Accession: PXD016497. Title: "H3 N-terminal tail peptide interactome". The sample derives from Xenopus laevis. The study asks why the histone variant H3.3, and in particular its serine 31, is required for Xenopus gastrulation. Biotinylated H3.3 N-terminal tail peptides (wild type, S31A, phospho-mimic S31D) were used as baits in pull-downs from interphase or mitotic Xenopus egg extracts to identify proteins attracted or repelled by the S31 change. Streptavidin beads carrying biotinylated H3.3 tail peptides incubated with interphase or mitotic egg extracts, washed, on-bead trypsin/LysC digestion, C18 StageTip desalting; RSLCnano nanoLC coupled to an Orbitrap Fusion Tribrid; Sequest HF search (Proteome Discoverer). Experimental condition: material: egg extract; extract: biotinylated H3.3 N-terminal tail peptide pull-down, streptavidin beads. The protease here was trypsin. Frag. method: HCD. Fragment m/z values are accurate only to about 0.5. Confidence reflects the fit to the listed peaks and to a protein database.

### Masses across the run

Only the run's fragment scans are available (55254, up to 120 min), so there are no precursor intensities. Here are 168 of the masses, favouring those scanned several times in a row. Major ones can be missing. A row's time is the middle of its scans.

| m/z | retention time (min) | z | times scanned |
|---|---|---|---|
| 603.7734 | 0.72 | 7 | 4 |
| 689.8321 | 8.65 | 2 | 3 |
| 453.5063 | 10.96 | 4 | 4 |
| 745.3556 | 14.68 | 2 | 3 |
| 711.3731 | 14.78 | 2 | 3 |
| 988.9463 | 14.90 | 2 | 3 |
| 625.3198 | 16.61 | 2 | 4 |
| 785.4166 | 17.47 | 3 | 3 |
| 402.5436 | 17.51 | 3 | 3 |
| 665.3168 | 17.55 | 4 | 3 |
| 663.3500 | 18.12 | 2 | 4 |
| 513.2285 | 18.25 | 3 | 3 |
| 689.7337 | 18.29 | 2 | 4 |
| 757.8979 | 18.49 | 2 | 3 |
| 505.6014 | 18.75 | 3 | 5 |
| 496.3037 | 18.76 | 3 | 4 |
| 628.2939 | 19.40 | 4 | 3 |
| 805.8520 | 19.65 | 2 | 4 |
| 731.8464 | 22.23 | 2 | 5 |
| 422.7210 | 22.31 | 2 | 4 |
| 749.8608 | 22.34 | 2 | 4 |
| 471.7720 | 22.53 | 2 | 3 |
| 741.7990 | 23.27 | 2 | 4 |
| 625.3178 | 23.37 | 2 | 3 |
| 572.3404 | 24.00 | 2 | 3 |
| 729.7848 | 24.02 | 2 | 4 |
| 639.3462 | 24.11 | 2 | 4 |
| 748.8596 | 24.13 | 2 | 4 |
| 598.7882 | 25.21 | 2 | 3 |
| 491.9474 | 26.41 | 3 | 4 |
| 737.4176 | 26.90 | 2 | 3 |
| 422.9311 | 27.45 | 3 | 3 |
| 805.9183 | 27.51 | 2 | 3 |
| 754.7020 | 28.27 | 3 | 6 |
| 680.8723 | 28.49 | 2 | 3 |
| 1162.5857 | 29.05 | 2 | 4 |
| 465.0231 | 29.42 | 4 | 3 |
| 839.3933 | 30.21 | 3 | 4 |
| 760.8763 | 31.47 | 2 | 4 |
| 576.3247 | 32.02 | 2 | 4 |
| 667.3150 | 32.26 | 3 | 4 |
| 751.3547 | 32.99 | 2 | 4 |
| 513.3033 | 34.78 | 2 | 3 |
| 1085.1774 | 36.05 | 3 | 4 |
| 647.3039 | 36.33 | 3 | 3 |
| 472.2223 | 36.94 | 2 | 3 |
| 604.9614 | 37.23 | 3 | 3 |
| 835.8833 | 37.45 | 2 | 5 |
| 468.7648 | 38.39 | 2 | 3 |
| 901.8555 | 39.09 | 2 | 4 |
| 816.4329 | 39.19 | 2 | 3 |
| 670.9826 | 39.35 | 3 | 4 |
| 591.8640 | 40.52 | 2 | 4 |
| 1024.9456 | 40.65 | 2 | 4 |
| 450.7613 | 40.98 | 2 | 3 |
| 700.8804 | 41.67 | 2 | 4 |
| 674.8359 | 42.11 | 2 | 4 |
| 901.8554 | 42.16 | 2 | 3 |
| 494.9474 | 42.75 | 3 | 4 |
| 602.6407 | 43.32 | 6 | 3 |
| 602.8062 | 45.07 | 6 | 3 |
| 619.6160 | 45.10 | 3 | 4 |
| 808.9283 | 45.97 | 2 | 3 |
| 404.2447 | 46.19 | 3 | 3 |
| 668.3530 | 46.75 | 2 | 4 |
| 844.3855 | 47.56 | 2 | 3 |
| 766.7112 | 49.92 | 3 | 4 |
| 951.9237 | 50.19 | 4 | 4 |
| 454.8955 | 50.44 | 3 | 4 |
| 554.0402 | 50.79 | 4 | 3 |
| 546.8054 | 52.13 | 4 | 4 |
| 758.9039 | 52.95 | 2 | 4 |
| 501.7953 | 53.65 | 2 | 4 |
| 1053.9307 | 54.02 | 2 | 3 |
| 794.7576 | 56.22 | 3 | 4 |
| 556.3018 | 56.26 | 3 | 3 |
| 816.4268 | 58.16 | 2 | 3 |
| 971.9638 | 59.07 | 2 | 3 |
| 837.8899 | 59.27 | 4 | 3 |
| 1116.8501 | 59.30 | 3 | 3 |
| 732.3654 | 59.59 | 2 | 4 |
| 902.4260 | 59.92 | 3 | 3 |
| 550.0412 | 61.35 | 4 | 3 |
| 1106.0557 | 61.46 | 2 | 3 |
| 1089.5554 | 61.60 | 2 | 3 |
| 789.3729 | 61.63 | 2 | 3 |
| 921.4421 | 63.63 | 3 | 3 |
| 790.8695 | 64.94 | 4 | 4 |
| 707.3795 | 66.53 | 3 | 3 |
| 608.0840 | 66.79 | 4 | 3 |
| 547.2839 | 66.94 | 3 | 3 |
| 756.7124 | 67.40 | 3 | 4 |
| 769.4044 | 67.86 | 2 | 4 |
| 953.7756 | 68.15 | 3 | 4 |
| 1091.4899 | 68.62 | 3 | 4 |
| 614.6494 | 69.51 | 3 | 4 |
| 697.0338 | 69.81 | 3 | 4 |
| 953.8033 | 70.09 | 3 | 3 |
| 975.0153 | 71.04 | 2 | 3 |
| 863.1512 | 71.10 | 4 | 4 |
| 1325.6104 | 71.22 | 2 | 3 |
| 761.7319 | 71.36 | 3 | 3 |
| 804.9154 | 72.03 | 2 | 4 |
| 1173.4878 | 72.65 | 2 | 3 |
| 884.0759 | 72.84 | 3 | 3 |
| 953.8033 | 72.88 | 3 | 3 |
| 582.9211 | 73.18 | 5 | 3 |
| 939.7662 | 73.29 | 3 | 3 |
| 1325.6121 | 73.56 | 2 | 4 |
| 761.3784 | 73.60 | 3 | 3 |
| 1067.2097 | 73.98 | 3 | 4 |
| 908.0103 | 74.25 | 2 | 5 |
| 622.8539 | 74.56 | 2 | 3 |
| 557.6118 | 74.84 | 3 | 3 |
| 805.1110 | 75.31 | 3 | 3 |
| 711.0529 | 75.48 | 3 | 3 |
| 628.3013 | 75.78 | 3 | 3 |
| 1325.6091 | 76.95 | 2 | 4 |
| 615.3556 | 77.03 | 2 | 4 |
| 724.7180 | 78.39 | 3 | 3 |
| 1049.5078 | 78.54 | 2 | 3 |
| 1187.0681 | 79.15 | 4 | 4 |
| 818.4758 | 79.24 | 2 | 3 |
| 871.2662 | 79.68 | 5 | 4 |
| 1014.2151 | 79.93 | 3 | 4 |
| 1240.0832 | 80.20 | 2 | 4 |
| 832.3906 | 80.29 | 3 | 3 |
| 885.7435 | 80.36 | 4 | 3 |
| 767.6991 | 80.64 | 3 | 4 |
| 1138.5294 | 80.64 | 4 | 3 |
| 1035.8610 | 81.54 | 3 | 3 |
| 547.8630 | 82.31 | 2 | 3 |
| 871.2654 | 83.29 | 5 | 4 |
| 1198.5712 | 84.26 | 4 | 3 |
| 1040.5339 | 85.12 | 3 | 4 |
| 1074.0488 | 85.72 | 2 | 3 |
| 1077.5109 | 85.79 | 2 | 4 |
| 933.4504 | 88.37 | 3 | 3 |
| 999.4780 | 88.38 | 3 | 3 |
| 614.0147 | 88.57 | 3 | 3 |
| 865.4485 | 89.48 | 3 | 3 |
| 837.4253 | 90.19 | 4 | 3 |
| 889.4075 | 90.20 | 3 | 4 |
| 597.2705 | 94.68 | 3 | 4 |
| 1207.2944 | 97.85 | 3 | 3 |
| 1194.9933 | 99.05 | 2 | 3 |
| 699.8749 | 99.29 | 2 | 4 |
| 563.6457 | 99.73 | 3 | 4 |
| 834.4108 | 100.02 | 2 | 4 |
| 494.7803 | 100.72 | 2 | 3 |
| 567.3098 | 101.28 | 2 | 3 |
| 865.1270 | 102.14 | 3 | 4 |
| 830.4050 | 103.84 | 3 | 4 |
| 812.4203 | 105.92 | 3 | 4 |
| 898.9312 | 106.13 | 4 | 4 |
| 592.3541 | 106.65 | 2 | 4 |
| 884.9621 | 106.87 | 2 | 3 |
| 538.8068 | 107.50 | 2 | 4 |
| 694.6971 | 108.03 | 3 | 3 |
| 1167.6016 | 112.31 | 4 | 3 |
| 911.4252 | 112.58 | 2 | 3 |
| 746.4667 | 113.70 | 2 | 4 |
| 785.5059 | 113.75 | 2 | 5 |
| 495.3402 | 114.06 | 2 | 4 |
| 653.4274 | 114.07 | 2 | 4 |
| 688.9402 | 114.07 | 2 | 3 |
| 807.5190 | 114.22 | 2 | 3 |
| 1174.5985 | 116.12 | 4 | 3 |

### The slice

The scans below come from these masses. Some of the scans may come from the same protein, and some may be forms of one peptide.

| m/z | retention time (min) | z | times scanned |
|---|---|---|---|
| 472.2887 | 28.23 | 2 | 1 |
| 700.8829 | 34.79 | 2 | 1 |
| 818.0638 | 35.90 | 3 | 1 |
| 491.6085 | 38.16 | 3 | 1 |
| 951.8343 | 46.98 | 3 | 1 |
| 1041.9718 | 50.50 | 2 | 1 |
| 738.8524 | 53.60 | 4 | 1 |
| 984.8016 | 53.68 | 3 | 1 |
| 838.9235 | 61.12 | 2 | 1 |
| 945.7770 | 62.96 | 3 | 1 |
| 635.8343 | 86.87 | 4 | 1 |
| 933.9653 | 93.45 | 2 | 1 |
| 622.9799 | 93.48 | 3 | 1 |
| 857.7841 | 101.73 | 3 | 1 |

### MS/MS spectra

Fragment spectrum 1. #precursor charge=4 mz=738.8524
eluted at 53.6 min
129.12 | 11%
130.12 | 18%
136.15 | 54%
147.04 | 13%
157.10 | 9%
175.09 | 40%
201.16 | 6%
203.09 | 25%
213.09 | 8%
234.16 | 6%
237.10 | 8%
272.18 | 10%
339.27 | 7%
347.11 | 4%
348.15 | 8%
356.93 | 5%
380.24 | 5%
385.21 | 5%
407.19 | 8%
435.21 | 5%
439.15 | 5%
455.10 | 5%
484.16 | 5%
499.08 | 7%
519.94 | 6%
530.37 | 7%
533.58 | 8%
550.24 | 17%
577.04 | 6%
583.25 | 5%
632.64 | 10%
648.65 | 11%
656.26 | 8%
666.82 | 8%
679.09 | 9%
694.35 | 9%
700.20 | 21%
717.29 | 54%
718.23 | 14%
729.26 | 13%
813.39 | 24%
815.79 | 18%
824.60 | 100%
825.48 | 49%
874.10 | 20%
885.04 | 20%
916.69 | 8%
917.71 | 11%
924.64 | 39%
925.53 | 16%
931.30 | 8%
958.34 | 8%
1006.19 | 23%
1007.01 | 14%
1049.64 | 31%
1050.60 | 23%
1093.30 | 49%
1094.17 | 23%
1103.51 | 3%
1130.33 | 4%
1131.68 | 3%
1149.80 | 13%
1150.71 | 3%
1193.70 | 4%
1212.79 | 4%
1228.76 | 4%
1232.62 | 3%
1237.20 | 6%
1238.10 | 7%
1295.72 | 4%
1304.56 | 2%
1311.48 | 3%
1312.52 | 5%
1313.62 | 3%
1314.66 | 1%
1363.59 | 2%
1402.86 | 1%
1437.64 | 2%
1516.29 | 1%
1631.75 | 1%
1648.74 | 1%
Possible identities:
* TTYDSSLSSYTVPLEKDNTDEFRQR, 99%
Peak labels:
* 824.60 = y13^2
* 717.29 = y5-H2O
* 136.15 = Imm-Y
* 1093.30 = y18^2
* 175.09 = y1
* 924.64 = y15^2
* 1049.64 = y17^2
* 203.09 = b2
* 1006.19 = y16^2
* 700.20 = y17^3
* 874.10 = y14^2
* 550.24 = b5-H2O or y13^3
* 718.23 = y5-H2O 13C
* 1149.80 = y19^2
* 729.26 = y18^3
* 917.71 = y23^3
* 694.35 = y17-H2O^3 or y17-NH3^3
* 157.10 = y1-H2O
* 533.58 = y8^2
* 348.15 = b3-H2O
* 583.25 = y14^3
* 1437.64 = y11

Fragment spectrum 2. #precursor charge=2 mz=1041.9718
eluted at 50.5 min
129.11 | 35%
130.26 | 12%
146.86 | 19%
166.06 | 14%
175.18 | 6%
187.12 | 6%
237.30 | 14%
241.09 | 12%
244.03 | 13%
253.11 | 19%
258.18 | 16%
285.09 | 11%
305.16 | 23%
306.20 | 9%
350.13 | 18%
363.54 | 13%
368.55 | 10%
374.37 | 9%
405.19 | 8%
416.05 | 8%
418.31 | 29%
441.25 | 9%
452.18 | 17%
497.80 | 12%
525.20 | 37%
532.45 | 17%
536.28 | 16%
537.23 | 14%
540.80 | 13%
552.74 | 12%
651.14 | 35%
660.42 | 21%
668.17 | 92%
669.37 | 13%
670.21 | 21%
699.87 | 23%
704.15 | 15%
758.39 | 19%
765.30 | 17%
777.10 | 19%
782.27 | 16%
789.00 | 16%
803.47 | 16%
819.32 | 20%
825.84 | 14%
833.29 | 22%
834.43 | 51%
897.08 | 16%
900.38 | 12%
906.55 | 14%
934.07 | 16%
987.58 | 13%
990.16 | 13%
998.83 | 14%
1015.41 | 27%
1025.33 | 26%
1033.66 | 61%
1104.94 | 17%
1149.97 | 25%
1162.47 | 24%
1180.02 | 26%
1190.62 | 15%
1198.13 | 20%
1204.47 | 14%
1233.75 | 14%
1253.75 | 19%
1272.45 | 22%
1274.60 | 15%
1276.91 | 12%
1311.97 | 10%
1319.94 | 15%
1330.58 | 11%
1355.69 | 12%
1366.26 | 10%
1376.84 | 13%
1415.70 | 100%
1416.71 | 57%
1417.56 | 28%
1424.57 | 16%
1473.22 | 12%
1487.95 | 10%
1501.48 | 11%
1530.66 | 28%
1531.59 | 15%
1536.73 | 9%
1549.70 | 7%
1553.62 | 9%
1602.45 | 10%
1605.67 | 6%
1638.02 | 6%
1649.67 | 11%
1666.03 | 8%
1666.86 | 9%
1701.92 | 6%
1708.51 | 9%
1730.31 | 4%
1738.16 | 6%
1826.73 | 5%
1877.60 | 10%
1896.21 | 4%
Possible identities:
* DDANHDPQWSEEQLISAK, 99%
Peak labels:
* 1415.70 = y12
* 668.17 = b6
* 1416.71 = y12 13C
* 834.43 = y14^2
* 525.20 = a5
* 651.14 = b6-NH3
* 129.11 = y1-H2O
* 418.31 = y4
* 1530.66 = y13
* 305.16 = y3
* 765.30 = b7
* 1424.57 = b12
* 1531.59 = y13 13C
* 1190.62 = y10
* 416.05 = b4

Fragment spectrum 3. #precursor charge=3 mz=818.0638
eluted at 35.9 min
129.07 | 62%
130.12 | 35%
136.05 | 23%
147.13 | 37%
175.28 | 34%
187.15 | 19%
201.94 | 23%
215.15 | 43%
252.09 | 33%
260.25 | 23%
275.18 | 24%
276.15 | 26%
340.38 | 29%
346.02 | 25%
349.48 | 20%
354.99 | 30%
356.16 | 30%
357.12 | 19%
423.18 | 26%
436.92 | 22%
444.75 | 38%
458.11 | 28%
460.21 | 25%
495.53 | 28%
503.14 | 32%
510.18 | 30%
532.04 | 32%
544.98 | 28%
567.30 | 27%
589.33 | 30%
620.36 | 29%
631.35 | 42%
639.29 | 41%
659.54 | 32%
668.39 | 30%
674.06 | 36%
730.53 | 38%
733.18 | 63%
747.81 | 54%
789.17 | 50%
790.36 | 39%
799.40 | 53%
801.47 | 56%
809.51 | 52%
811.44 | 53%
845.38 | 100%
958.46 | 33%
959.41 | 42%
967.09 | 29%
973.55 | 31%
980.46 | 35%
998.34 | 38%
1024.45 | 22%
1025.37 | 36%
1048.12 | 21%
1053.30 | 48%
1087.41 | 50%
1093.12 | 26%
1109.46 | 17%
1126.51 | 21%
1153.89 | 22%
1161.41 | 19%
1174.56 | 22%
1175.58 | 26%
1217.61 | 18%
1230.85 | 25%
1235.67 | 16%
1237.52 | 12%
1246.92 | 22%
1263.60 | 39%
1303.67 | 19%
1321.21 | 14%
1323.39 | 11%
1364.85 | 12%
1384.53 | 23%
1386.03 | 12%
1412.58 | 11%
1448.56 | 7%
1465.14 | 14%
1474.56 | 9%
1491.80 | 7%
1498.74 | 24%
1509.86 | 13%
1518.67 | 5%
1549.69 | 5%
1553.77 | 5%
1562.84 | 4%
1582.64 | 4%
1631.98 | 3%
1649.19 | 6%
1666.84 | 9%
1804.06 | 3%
Possible identities:
* GSSHHLGLTEEESEIDVQTQVR via the M+1 peak, 99%
Peak labels:
* 845.38 = y7
* 747.81 = b14^2
* 1087.41 = y9
* 789.17 = b8
* 631.35 = y5
* 639.29 = b12^2
* 730.53 = y6
* 1025.37 = b19^2
* 175.28 = y1
* 252.09 = y4^2
* 958.46 = y8
* 503.14 = y4
* 973.55 = y17^2
* 510.18 = b10^2
* 423.18 = y7^2
* 1153.89 = y20^2
* 1174.56 = y10
* 1303.67 = y11

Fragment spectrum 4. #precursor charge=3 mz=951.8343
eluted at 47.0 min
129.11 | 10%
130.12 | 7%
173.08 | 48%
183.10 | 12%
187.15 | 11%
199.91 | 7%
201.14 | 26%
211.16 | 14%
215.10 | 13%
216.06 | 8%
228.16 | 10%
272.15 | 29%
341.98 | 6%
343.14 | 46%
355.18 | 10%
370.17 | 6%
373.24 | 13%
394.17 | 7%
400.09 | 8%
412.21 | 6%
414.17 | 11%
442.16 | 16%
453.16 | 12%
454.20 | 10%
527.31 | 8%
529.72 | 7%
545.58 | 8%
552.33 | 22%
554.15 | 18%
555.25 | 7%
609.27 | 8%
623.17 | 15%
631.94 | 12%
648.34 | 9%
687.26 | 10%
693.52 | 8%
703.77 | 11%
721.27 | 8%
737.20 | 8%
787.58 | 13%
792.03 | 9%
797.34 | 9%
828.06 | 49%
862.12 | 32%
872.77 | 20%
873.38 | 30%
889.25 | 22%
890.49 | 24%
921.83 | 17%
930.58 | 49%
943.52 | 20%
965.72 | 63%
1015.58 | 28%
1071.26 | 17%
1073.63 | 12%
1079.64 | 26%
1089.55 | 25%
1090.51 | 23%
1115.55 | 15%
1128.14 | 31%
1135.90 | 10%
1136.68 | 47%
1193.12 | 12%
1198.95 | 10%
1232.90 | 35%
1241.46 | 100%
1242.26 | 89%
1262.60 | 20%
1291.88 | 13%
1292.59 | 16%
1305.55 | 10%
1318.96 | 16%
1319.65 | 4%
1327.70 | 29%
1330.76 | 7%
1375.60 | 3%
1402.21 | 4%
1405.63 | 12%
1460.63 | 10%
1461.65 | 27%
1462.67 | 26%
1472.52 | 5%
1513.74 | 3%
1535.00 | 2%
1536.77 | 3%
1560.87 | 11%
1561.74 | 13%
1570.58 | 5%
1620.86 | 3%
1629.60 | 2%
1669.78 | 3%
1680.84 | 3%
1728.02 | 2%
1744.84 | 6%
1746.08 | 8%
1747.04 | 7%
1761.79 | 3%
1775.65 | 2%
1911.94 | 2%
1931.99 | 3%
Possible identities:
* TVATPLNQVANPNSAIFGGAKPREGSEK, 90%
Peak labels:
* 1241.46 = y24^2
* 965.72 = y19^2
* 828.06 = y24^3
* 930.58 = y8
* 173.08 = a2
* 873.38 = y17^2
* 272.15 = b3
* 201.14 = b2
* 1262.60 = y12
* 1115.55 = y11
* 373.24 = b4
* 787.58 = b16-H2O^2
* 1291.88 = y25^2
* 183.10 = b2-H2O
* 631.94 = y12^2
* 187.15 = b4^2
* 687.26 = y6-H2O
* 355.18 = b4-H2O
* 129.11 = y1-H2O
* 1135.90 = y22^2
* 529.72 = y10^2
* 1744.84 = y17
* 1375.60 = y13
* 1728.02 = y17-NH3
* 1911.94 = y19-H2O

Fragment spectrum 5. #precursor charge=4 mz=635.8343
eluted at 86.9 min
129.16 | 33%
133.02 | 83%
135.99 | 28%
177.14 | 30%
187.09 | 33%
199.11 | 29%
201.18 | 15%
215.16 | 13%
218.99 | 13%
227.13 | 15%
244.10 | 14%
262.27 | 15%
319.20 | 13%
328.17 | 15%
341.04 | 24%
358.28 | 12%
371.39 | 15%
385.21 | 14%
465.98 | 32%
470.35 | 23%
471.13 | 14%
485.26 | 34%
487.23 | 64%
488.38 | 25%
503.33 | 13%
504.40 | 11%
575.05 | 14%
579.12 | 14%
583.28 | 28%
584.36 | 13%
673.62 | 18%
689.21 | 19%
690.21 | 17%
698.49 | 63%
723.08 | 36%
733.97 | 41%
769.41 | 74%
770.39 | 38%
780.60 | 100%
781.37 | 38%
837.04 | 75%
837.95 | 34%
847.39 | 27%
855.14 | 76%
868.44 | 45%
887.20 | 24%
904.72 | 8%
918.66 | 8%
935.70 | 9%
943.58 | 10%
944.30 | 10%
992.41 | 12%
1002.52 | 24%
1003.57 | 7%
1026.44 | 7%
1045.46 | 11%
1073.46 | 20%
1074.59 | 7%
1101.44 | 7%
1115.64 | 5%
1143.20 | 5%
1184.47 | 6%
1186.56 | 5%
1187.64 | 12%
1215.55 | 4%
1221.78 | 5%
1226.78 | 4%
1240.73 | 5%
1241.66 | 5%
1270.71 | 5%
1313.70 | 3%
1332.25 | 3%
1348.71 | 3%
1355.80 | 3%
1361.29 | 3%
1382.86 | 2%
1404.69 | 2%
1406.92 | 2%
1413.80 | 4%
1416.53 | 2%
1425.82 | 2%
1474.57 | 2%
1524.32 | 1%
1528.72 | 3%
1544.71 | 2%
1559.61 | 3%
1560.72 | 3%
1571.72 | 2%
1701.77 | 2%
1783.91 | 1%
Possible identities:
* KEIVLADVIDNDSWRLWPAGDK, 99%
Peak labels:
* 780.60 = y13^2
* 837.04 = y14^2
* 769.41 = b7
* 487.23 = y5
* 868.44 = b8
* 770.39 = b7 13C
* 723.08 = y12^2
* 129.16 = y1-H2O
* 583.28 = b5
* 488.38 = y5 13C
* 470.35 = b4
* 371.39 = b3
* 262.27 = y2
* 328.17 = b6^2 or y6-H2O^2
* 244.10 = y2-H2O or y5^2
* 385.21 = b7^2
* 319.20 = y3
* 584.36 = b5 13C
* 944.30 = y16^2
* 1215.55 = y10
* 1313.70 = y11-NH3
* 1559.61 = y13

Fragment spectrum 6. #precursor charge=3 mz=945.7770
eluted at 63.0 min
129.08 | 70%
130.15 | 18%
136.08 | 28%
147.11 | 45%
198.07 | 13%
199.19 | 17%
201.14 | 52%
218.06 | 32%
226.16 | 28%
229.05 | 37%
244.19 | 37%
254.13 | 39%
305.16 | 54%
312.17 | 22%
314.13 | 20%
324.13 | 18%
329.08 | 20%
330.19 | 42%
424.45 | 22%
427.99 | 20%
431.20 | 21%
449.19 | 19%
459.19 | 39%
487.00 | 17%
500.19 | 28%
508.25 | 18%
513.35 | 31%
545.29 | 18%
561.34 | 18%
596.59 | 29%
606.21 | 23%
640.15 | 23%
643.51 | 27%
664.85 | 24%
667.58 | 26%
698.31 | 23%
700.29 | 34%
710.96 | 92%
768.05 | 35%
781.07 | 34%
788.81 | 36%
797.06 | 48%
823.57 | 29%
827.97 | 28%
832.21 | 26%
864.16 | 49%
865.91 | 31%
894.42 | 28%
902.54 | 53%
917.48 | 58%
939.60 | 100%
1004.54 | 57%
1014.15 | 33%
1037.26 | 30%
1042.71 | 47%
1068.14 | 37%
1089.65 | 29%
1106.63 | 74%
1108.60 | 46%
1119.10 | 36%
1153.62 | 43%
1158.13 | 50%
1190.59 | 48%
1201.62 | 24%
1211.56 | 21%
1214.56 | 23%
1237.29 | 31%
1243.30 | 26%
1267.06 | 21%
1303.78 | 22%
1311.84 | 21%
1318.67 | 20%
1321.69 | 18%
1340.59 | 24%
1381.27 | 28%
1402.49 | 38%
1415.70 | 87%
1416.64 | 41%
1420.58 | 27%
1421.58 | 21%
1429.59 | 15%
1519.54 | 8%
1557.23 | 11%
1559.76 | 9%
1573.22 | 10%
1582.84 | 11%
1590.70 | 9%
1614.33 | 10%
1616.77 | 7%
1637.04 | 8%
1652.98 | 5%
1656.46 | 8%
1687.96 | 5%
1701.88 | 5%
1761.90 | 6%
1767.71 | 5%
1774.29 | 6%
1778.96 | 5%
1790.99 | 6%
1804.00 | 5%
Compared with scan 2, the neutral mass is about 752.38 Da heavier. Shared peaks include scan 2's y3, y10 and y12. Shifted by that mass: that scan's b6 to 1420.58 (b12 here).
Possible identities:
* VETFFKDDAN[+0.9840]HDPQWSEEQLISAK, 80%
* none of these, 20%
Peak labels:
* 710.96 = b12^2
* 1415.70 = y12
* 1106.63 = y19^2
* 129.08 = y1-H2O
* 917.48 = y8
* 1004.54 = y9
* 305.16 = y3
* 201.14 = a2
* 1190.59 = y10
* 1042.71 = y18^2
* 147.11 = y1
* 330.19 = b3
* 1416.64 = y12 13C
* 459.19 = b4-H2O or y8^2
* 229.05 = b2
* 218.06 = y2
* 823.57 = b14^2
* 1420.58 = b12
* 606.21 = b5-H2O
* 312.17 = b3-H2O
* 1421.58 = b12 13C
* 1318.67 = y11
* 449.19 = a4

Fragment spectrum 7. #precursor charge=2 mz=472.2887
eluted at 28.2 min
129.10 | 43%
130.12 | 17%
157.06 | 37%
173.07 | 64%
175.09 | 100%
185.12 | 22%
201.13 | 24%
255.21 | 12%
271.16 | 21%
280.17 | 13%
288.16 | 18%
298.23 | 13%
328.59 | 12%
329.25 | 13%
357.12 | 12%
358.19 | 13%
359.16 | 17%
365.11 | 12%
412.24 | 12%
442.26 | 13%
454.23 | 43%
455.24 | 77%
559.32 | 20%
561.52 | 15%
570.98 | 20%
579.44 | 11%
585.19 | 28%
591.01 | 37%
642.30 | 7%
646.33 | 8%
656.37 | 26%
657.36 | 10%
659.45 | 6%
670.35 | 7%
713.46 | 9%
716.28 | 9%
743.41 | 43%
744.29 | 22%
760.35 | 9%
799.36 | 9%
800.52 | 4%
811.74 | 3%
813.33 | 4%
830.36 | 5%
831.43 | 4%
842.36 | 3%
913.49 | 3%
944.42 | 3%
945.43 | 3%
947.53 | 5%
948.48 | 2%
Possible identities:
* KAQKEALR, 45%
* TALVRDIR, 20%
* none of these, 35%
Peak labels for the first candidate:
* 175.09 = y1
* 157.06 = y1-H2O
* 585.19 = b5
* 656.37 = b6
* 271.16 = y2-NH3
* 288.16 = y2
* 359.16 = y3
* 328.59 = b6^2
* 657.36 = b6 13C

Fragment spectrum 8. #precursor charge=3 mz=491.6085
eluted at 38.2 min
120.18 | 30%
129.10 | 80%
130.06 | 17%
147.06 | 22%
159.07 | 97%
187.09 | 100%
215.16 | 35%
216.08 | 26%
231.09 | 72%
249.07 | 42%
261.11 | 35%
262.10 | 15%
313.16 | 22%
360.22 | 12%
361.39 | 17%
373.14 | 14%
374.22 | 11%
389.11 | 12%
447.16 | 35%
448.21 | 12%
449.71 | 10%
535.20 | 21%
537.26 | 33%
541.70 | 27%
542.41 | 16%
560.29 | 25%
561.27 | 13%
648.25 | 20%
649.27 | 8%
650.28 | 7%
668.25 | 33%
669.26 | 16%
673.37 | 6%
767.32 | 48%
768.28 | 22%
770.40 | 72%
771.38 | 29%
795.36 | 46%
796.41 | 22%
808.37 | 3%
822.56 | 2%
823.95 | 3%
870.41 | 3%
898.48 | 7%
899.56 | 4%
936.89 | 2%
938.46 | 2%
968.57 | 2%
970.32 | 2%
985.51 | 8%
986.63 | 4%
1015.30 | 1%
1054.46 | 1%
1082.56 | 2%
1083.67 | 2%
Possible identities:
* EFNPSKPLLSVNK, 99%
Peak labels:
* 129.10 = y1-H2O
* 770.40 = y7
* 249.07 = a2
* 261.11 = y2
* 447.16 = y4
* 120.18 = Imm-F
* 771.38 = y7 13C
* 541.70 = y10^2
* 560.29 = y5
* 147.06 = y1
* 373.14 = b3-H2O
* 448.21 = y4 13C
* 360.22 = y3
* 449.71 = y8^2
* 985.51 = y9
* 898.48 = y8
* 673.37 = y6
* 899.56 = y8 13C
* 986.63 = y9 13C
* 1082.56 = y10

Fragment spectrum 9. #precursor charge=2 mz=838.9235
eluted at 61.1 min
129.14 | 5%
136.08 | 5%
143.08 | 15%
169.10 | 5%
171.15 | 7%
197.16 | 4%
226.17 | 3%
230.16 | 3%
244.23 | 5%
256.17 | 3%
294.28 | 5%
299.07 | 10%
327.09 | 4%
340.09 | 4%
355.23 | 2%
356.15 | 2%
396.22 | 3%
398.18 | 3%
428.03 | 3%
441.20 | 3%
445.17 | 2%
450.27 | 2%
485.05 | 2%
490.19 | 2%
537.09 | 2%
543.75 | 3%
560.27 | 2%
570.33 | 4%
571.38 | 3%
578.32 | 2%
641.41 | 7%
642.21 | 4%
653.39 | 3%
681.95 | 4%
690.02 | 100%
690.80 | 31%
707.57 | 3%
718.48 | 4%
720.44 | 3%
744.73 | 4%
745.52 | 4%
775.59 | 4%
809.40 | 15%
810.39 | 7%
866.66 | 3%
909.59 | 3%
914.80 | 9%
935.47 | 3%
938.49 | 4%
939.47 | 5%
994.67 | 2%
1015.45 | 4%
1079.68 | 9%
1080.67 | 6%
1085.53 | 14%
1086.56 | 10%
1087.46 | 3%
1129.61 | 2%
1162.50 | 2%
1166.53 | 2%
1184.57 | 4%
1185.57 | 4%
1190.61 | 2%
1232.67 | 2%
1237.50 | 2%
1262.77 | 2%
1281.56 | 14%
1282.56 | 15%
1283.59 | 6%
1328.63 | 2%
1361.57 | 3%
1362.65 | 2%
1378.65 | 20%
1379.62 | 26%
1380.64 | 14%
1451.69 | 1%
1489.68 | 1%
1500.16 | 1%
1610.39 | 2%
Possible identities:
* GLQPPVFEGVYNNSR, 99%
Peak labels:
* 690.02 = y12^2
* 1378.65 = y12
* 809.40 = y7
* 143.08 = a2
* 1281.56 = y11
* 1085.53 = y9
* 299.07 = b3
* 1086.56 = y9 13C
* 641.41 = y11^2
* 171.15 = b2
* 244.23 = y2-H2O
* 136.08 = Imm-Y
* 938.49 = y8
* 1184.57 = y10
* 1185.57 = y10 13C
* 653.39 = y5
* 396.22 = b4
* 1361.57 = y12-NH3
* 1362.65 = y12-NH3 13C
* 490.19 = y4
* 1166.53 = y10-H2O
* 1489.68 = y13-NH3

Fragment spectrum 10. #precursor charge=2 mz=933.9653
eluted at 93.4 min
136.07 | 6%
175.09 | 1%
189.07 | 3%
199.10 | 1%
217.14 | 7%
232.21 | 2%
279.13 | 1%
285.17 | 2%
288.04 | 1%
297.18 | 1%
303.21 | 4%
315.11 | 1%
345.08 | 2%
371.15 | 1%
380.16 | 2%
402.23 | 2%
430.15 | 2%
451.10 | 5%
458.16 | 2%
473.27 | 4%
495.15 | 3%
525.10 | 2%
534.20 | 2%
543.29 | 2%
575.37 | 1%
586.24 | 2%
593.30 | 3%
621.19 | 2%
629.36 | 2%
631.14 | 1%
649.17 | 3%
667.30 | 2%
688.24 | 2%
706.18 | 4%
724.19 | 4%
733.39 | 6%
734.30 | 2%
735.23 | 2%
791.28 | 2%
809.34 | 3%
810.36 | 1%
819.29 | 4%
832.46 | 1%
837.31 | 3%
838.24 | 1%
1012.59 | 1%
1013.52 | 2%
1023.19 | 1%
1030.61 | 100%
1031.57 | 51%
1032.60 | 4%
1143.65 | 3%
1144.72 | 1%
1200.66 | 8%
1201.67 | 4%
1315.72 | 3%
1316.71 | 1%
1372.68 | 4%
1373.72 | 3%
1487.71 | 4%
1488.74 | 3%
Possible identities:
* SEYDGDGIPTVFIAVAGR, 99%
Peak labels:
* 1030.61 = y10
* 1031.57 = y10 13C
* 1200.66 = y12
* 217.14 = b2
* 733.39 = y7
* 136.07 = Imm-Y
* 1201.67 = y12 13C
* 1372.68 = y14
* 303.21 = y3
* 819.29 = b8-H2O
* 706.18 = b7-H2O
* 473.27 = y5
* 724.19 = b7
* 1487.71 = y15
* 189.07 = a2
* 1373.72 = y14 13C
* 1488.74 = y15 13C
* 649.17 = b6-H2O
* 495.15 = b4
* 1143.65 = y11
* 837.31 = b8
* 1315.72 = y13
* 809.34 = a8
* 380.16 = b3
* 402.23 = y4
* 734.30 = y7 13C
* 534.20 = b5-H2O
* 832.46 = y8
* 1316.71 = y13 13C
* 838.24 = b8 13C
* 175.09 = y1
* 1144.72 = y11 13C

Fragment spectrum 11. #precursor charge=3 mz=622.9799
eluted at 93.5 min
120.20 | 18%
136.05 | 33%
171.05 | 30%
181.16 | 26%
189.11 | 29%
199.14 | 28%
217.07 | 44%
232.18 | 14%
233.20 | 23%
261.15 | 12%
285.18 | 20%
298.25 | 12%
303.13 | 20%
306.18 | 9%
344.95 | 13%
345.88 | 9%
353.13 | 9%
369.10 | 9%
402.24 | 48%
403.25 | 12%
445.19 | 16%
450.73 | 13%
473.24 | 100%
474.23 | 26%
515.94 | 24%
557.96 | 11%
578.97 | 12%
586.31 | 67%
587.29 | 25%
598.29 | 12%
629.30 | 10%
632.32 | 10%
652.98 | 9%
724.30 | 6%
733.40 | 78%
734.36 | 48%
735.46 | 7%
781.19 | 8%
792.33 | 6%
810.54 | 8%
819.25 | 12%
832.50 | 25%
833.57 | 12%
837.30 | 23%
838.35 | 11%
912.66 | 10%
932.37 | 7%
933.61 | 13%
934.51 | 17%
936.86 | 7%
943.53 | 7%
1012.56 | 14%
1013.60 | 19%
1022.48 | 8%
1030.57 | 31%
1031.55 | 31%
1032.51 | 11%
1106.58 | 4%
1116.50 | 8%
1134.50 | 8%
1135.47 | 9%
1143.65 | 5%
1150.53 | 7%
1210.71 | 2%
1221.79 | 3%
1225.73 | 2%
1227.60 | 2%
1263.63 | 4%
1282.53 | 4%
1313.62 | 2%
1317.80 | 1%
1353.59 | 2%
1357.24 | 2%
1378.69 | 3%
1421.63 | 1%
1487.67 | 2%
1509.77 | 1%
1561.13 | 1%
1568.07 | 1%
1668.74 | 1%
Same neutral mass as scan 10, in a different charge state and at about the same time. Recurring here: that scan's y3, y4, y5, y7, y8, y10, y11 and y15.
Possible identities:
* SEYDGDGIPTVFIAVAGR, 99%
Peak labels:
* 473.24 = y5
* 733.40 = y7
* 586.31 = y6
* 734.36 = y7 13C
* 402.24 = y4
* 217.07 = b2
* 136.05 = Imm-Y
* 1030.57 = y10
* 189.11 = a2
* 199.14 = b2-H2O
* 474.23 = y5 13C
* 832.50 = y8
* 587.29 = y6 13C
* 515.94 = y10^2
* 837.30 = b8
* 303.13 = y3
* 285.18 = y3-H2O
* 1013.60 = y10-NH3
* 120.20 = Imm-F
* 232.18 = y2
* 1012.56 = y10-H2O
* 933.61 = y9
* 403.25 = y4 13C
* 819.25 = b8-H2O
* 833.57 = y8 13C
* 838.35 = b8 13C
* 632.32 = b12-H2O^2
* 1116.50 = b11-H2O
* 1134.50 = b11
* 1143.65 = y11
* 1263.63 = b12-H2O
* 1487.67 = y15

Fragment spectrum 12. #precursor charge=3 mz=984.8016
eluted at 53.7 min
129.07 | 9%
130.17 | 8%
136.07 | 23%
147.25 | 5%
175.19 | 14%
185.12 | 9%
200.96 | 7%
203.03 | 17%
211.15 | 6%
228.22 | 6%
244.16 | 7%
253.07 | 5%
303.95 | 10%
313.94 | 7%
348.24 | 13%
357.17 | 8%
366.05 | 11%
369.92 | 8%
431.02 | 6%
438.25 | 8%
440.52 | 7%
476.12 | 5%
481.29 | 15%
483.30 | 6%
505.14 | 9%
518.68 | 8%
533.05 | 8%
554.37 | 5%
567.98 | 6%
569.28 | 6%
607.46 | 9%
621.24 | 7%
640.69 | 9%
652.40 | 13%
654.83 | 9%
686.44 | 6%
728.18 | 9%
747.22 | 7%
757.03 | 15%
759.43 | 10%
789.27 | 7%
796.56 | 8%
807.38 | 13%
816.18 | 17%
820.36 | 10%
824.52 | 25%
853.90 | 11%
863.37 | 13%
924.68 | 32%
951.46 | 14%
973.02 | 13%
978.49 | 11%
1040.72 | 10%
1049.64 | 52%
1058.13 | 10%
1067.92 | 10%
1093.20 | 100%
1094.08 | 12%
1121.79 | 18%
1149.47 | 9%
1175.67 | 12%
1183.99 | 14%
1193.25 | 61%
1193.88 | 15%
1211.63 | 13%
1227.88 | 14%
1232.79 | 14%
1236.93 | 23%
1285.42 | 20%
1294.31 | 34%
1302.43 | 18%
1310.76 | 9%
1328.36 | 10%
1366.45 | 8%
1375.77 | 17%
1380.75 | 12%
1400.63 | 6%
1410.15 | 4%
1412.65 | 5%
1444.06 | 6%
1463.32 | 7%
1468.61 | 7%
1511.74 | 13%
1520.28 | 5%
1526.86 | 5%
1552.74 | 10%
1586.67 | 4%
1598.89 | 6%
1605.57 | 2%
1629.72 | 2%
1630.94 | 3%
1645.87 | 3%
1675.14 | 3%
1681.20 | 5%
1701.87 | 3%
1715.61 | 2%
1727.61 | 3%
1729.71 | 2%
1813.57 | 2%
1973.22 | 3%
The same neutral mass as scan 1, at another charge and at about the same time. The peaks in common include that scan's b2, y1, y13^2, y15^2, y17^2, y18^2 and y19^2.
Possible identities:
* TTYDSSLSSYTVPLEKDNTDEFRQR, 99%
Peak labels:
* 1093.20 = y18^2
* 1193.25 = y20^2
* 1049.64 = y17^2
* 1294.31 = y22^2
* 924.68 = y15^2
* 824.52 = y13^2
* 1236.93 = y21^2
* 136.07 = Imm-Y
* 203.03 = b2
* 1375.77 = y23^2
* 481.29 = b4
* 175.19 = y1
* 951.46 = y7
* 348.24 = b3-H2O
* 863.37 = y22^3
* 1380.75 = b24-H2O^2
* 366.05 = b3
* 303.95 = y4^2
* 1040.72 = y17-H2O^2
* 1149.47 = y19^2
* 185.12 = b2-H2O
* 654.83 = y10^2

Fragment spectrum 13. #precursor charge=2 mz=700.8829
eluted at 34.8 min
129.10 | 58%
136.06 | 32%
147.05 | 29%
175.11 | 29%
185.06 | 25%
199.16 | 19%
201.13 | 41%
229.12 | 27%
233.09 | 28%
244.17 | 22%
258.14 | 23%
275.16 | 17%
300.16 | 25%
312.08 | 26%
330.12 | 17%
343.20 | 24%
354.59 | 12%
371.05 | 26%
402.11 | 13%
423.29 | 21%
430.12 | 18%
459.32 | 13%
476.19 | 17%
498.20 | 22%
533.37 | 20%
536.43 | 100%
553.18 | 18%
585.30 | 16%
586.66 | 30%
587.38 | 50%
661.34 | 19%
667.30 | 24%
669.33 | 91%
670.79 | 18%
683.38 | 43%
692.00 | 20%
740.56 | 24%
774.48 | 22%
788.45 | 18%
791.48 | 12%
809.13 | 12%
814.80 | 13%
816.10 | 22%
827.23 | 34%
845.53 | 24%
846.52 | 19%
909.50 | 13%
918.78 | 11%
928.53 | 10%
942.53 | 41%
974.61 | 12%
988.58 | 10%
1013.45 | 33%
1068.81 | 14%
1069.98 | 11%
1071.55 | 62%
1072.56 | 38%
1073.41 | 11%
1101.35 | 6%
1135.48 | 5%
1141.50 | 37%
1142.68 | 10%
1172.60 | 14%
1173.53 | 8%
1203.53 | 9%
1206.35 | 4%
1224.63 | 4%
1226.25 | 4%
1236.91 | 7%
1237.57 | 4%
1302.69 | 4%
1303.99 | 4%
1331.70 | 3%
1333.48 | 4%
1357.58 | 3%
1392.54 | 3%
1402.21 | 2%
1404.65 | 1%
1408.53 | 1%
Possible identities:
* EVTPEALQMVKR, 99%
Peak labels:
* 536.43 = y9^2
* 1071.55 = y9
* 201.13 = a2
* 1072.56 = y9 13C
* 586.66 = y10^2
* 175.11 = y1
* 229.12 = b2
* 312.08 = b3-H2O
* 845.53 = y7
* 774.48 = y6
* 423.29 = y7^2
* 533.37 = y4
* 692.00 = prec-H2O^2
* 661.34 = y5
* 330.12 = b3
* 1172.60 = y10
* 974.61 = y8
* 1173.53 = y10 13C

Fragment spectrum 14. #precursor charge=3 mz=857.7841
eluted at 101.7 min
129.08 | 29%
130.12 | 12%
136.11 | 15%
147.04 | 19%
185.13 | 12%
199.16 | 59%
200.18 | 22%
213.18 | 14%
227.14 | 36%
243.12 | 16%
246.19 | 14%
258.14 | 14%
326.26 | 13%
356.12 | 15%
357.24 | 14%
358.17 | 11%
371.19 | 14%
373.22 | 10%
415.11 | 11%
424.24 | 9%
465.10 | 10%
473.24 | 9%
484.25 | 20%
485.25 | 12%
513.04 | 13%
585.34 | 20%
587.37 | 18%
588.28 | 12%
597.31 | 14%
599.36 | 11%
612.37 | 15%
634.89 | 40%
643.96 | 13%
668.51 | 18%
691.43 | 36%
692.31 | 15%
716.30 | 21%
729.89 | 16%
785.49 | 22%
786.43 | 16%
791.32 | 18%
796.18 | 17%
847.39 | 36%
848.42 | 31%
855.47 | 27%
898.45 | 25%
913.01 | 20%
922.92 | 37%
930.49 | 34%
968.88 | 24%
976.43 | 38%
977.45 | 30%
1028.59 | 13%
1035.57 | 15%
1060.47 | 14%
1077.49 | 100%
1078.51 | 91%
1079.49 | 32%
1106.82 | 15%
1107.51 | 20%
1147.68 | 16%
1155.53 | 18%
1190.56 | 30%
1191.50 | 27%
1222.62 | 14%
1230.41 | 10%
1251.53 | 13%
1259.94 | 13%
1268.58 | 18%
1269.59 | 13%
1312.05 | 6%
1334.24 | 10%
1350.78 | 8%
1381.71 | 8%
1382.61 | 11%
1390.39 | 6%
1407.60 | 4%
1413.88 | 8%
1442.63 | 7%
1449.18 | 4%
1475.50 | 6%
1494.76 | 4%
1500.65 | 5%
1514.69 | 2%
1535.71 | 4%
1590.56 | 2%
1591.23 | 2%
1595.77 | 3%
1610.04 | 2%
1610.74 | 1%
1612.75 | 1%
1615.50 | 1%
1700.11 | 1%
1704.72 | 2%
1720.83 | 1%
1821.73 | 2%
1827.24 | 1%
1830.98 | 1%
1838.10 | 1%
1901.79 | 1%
Possible identities:
* LLEQLKEQGDNLLTEMENNLVK, 99%
Peak labels:
* 1077.49 = y9
* 199.16 = a2
* 634.89 = b11^2
* 976.43 = y8
* 691.43 = b12^2
* 227.14 = b2
* 847.39 = y7
* 977.45 = y8 13C
* 1190.56 = y10
* 129.08 = y1-H2O
* 1191.50 = y10 13C
* 716.30 = y6
* 484.25 = b4
* 1107.51 = b19^2
* 147.04 = y1
* 1268.58 = b11
* 587.37 = y5
* 356.12 = b3
* 1035.57 = y18-H2O^2
* 597.31 = b5
* 1060.47 = y9-NH3
* 246.19 = y2
* 1269.59 = b11 13C
* 424.24 = y7^2
* 473.24 = y4
* 1381.71 = b12
* 1494.76 = b13
* 1595.77 = b14
* 1514.69 = y13-H2O

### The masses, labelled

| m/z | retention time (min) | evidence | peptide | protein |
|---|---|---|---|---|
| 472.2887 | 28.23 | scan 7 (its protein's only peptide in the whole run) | KAQKEALR (only a guess) | ttc4.L, if the peptide is right (rests on one peptide) |
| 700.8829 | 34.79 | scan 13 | EVTPEALQMVKR | Phosphoribosylaminoimidazole carboxylase (A0A974DX35) |
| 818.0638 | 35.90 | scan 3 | GSSHHLGLTEEESEIDVQTQVR via the M+1 peak | pex14.L |
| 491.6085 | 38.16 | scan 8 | EFNPSKPLLSVNK | atxn2l.S |
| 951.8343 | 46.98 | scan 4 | TVATPLNQVANPNSAIFGGAKPREGSEK | eif4h.S |
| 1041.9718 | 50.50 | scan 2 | DDANHDPQWSEEQLISAK | Phosphoribosylaminoimidazole carboxylase (A0A974DX35) |
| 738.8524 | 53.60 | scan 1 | TTYDSSLSSYTVPLEKDNTDEFRQR | a variant or close relative of atxn2l.S |
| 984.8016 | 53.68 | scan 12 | TTYDSSLSSYTVPLEKDNTDEFRQR | a variant or close relative of atxn2l.S |
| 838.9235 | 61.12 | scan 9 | GLQPPVFEGVYNNSR | atxn2l.S |
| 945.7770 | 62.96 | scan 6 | VETFFKDDAN[+0.9840]HDPQWSEEQLISAK (uncertain) | Phosphoribosylaminoimidazole carboxylase (A0A974DX35), if the peptide is right |
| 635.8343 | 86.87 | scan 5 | KEIVLADVIDNDSWRLWPAGDK | Phosphoribosylaminoimidazole carboxylase (A0A974DX35) |
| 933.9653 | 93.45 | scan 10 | SEYDGDGIPTVFIAVAGR | Phosphoribosylaminoimidazole carboxylase (A0A974DX35) |
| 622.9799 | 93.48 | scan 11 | SEYDGDGIPTVFIAVAGR | Phosphoribosylaminoimidazole carboxylase (A0A974DX35) |
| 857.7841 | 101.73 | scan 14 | LLEQLKEQGDNLLTEMENNLVK | Nuclear factor 7, ovary (Q91431) |

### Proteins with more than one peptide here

- Scans 1, 8, 9 and 12: 3 peptides of Ataxin-2-like protein isoform X1 (atxn2l.S, A0A8J1M285) or of its close relatives.
- Scans 2, 5, 10, 11 and 13: 4 peptides of Phosphoribosylaminoimidazole carboxylase (XELAEV_18005305mg, A0A974DX35). These scans cover residues 690-707, 759-780, 794-805 and 872-889 of its 983 residues. Scan 6 may belong here too.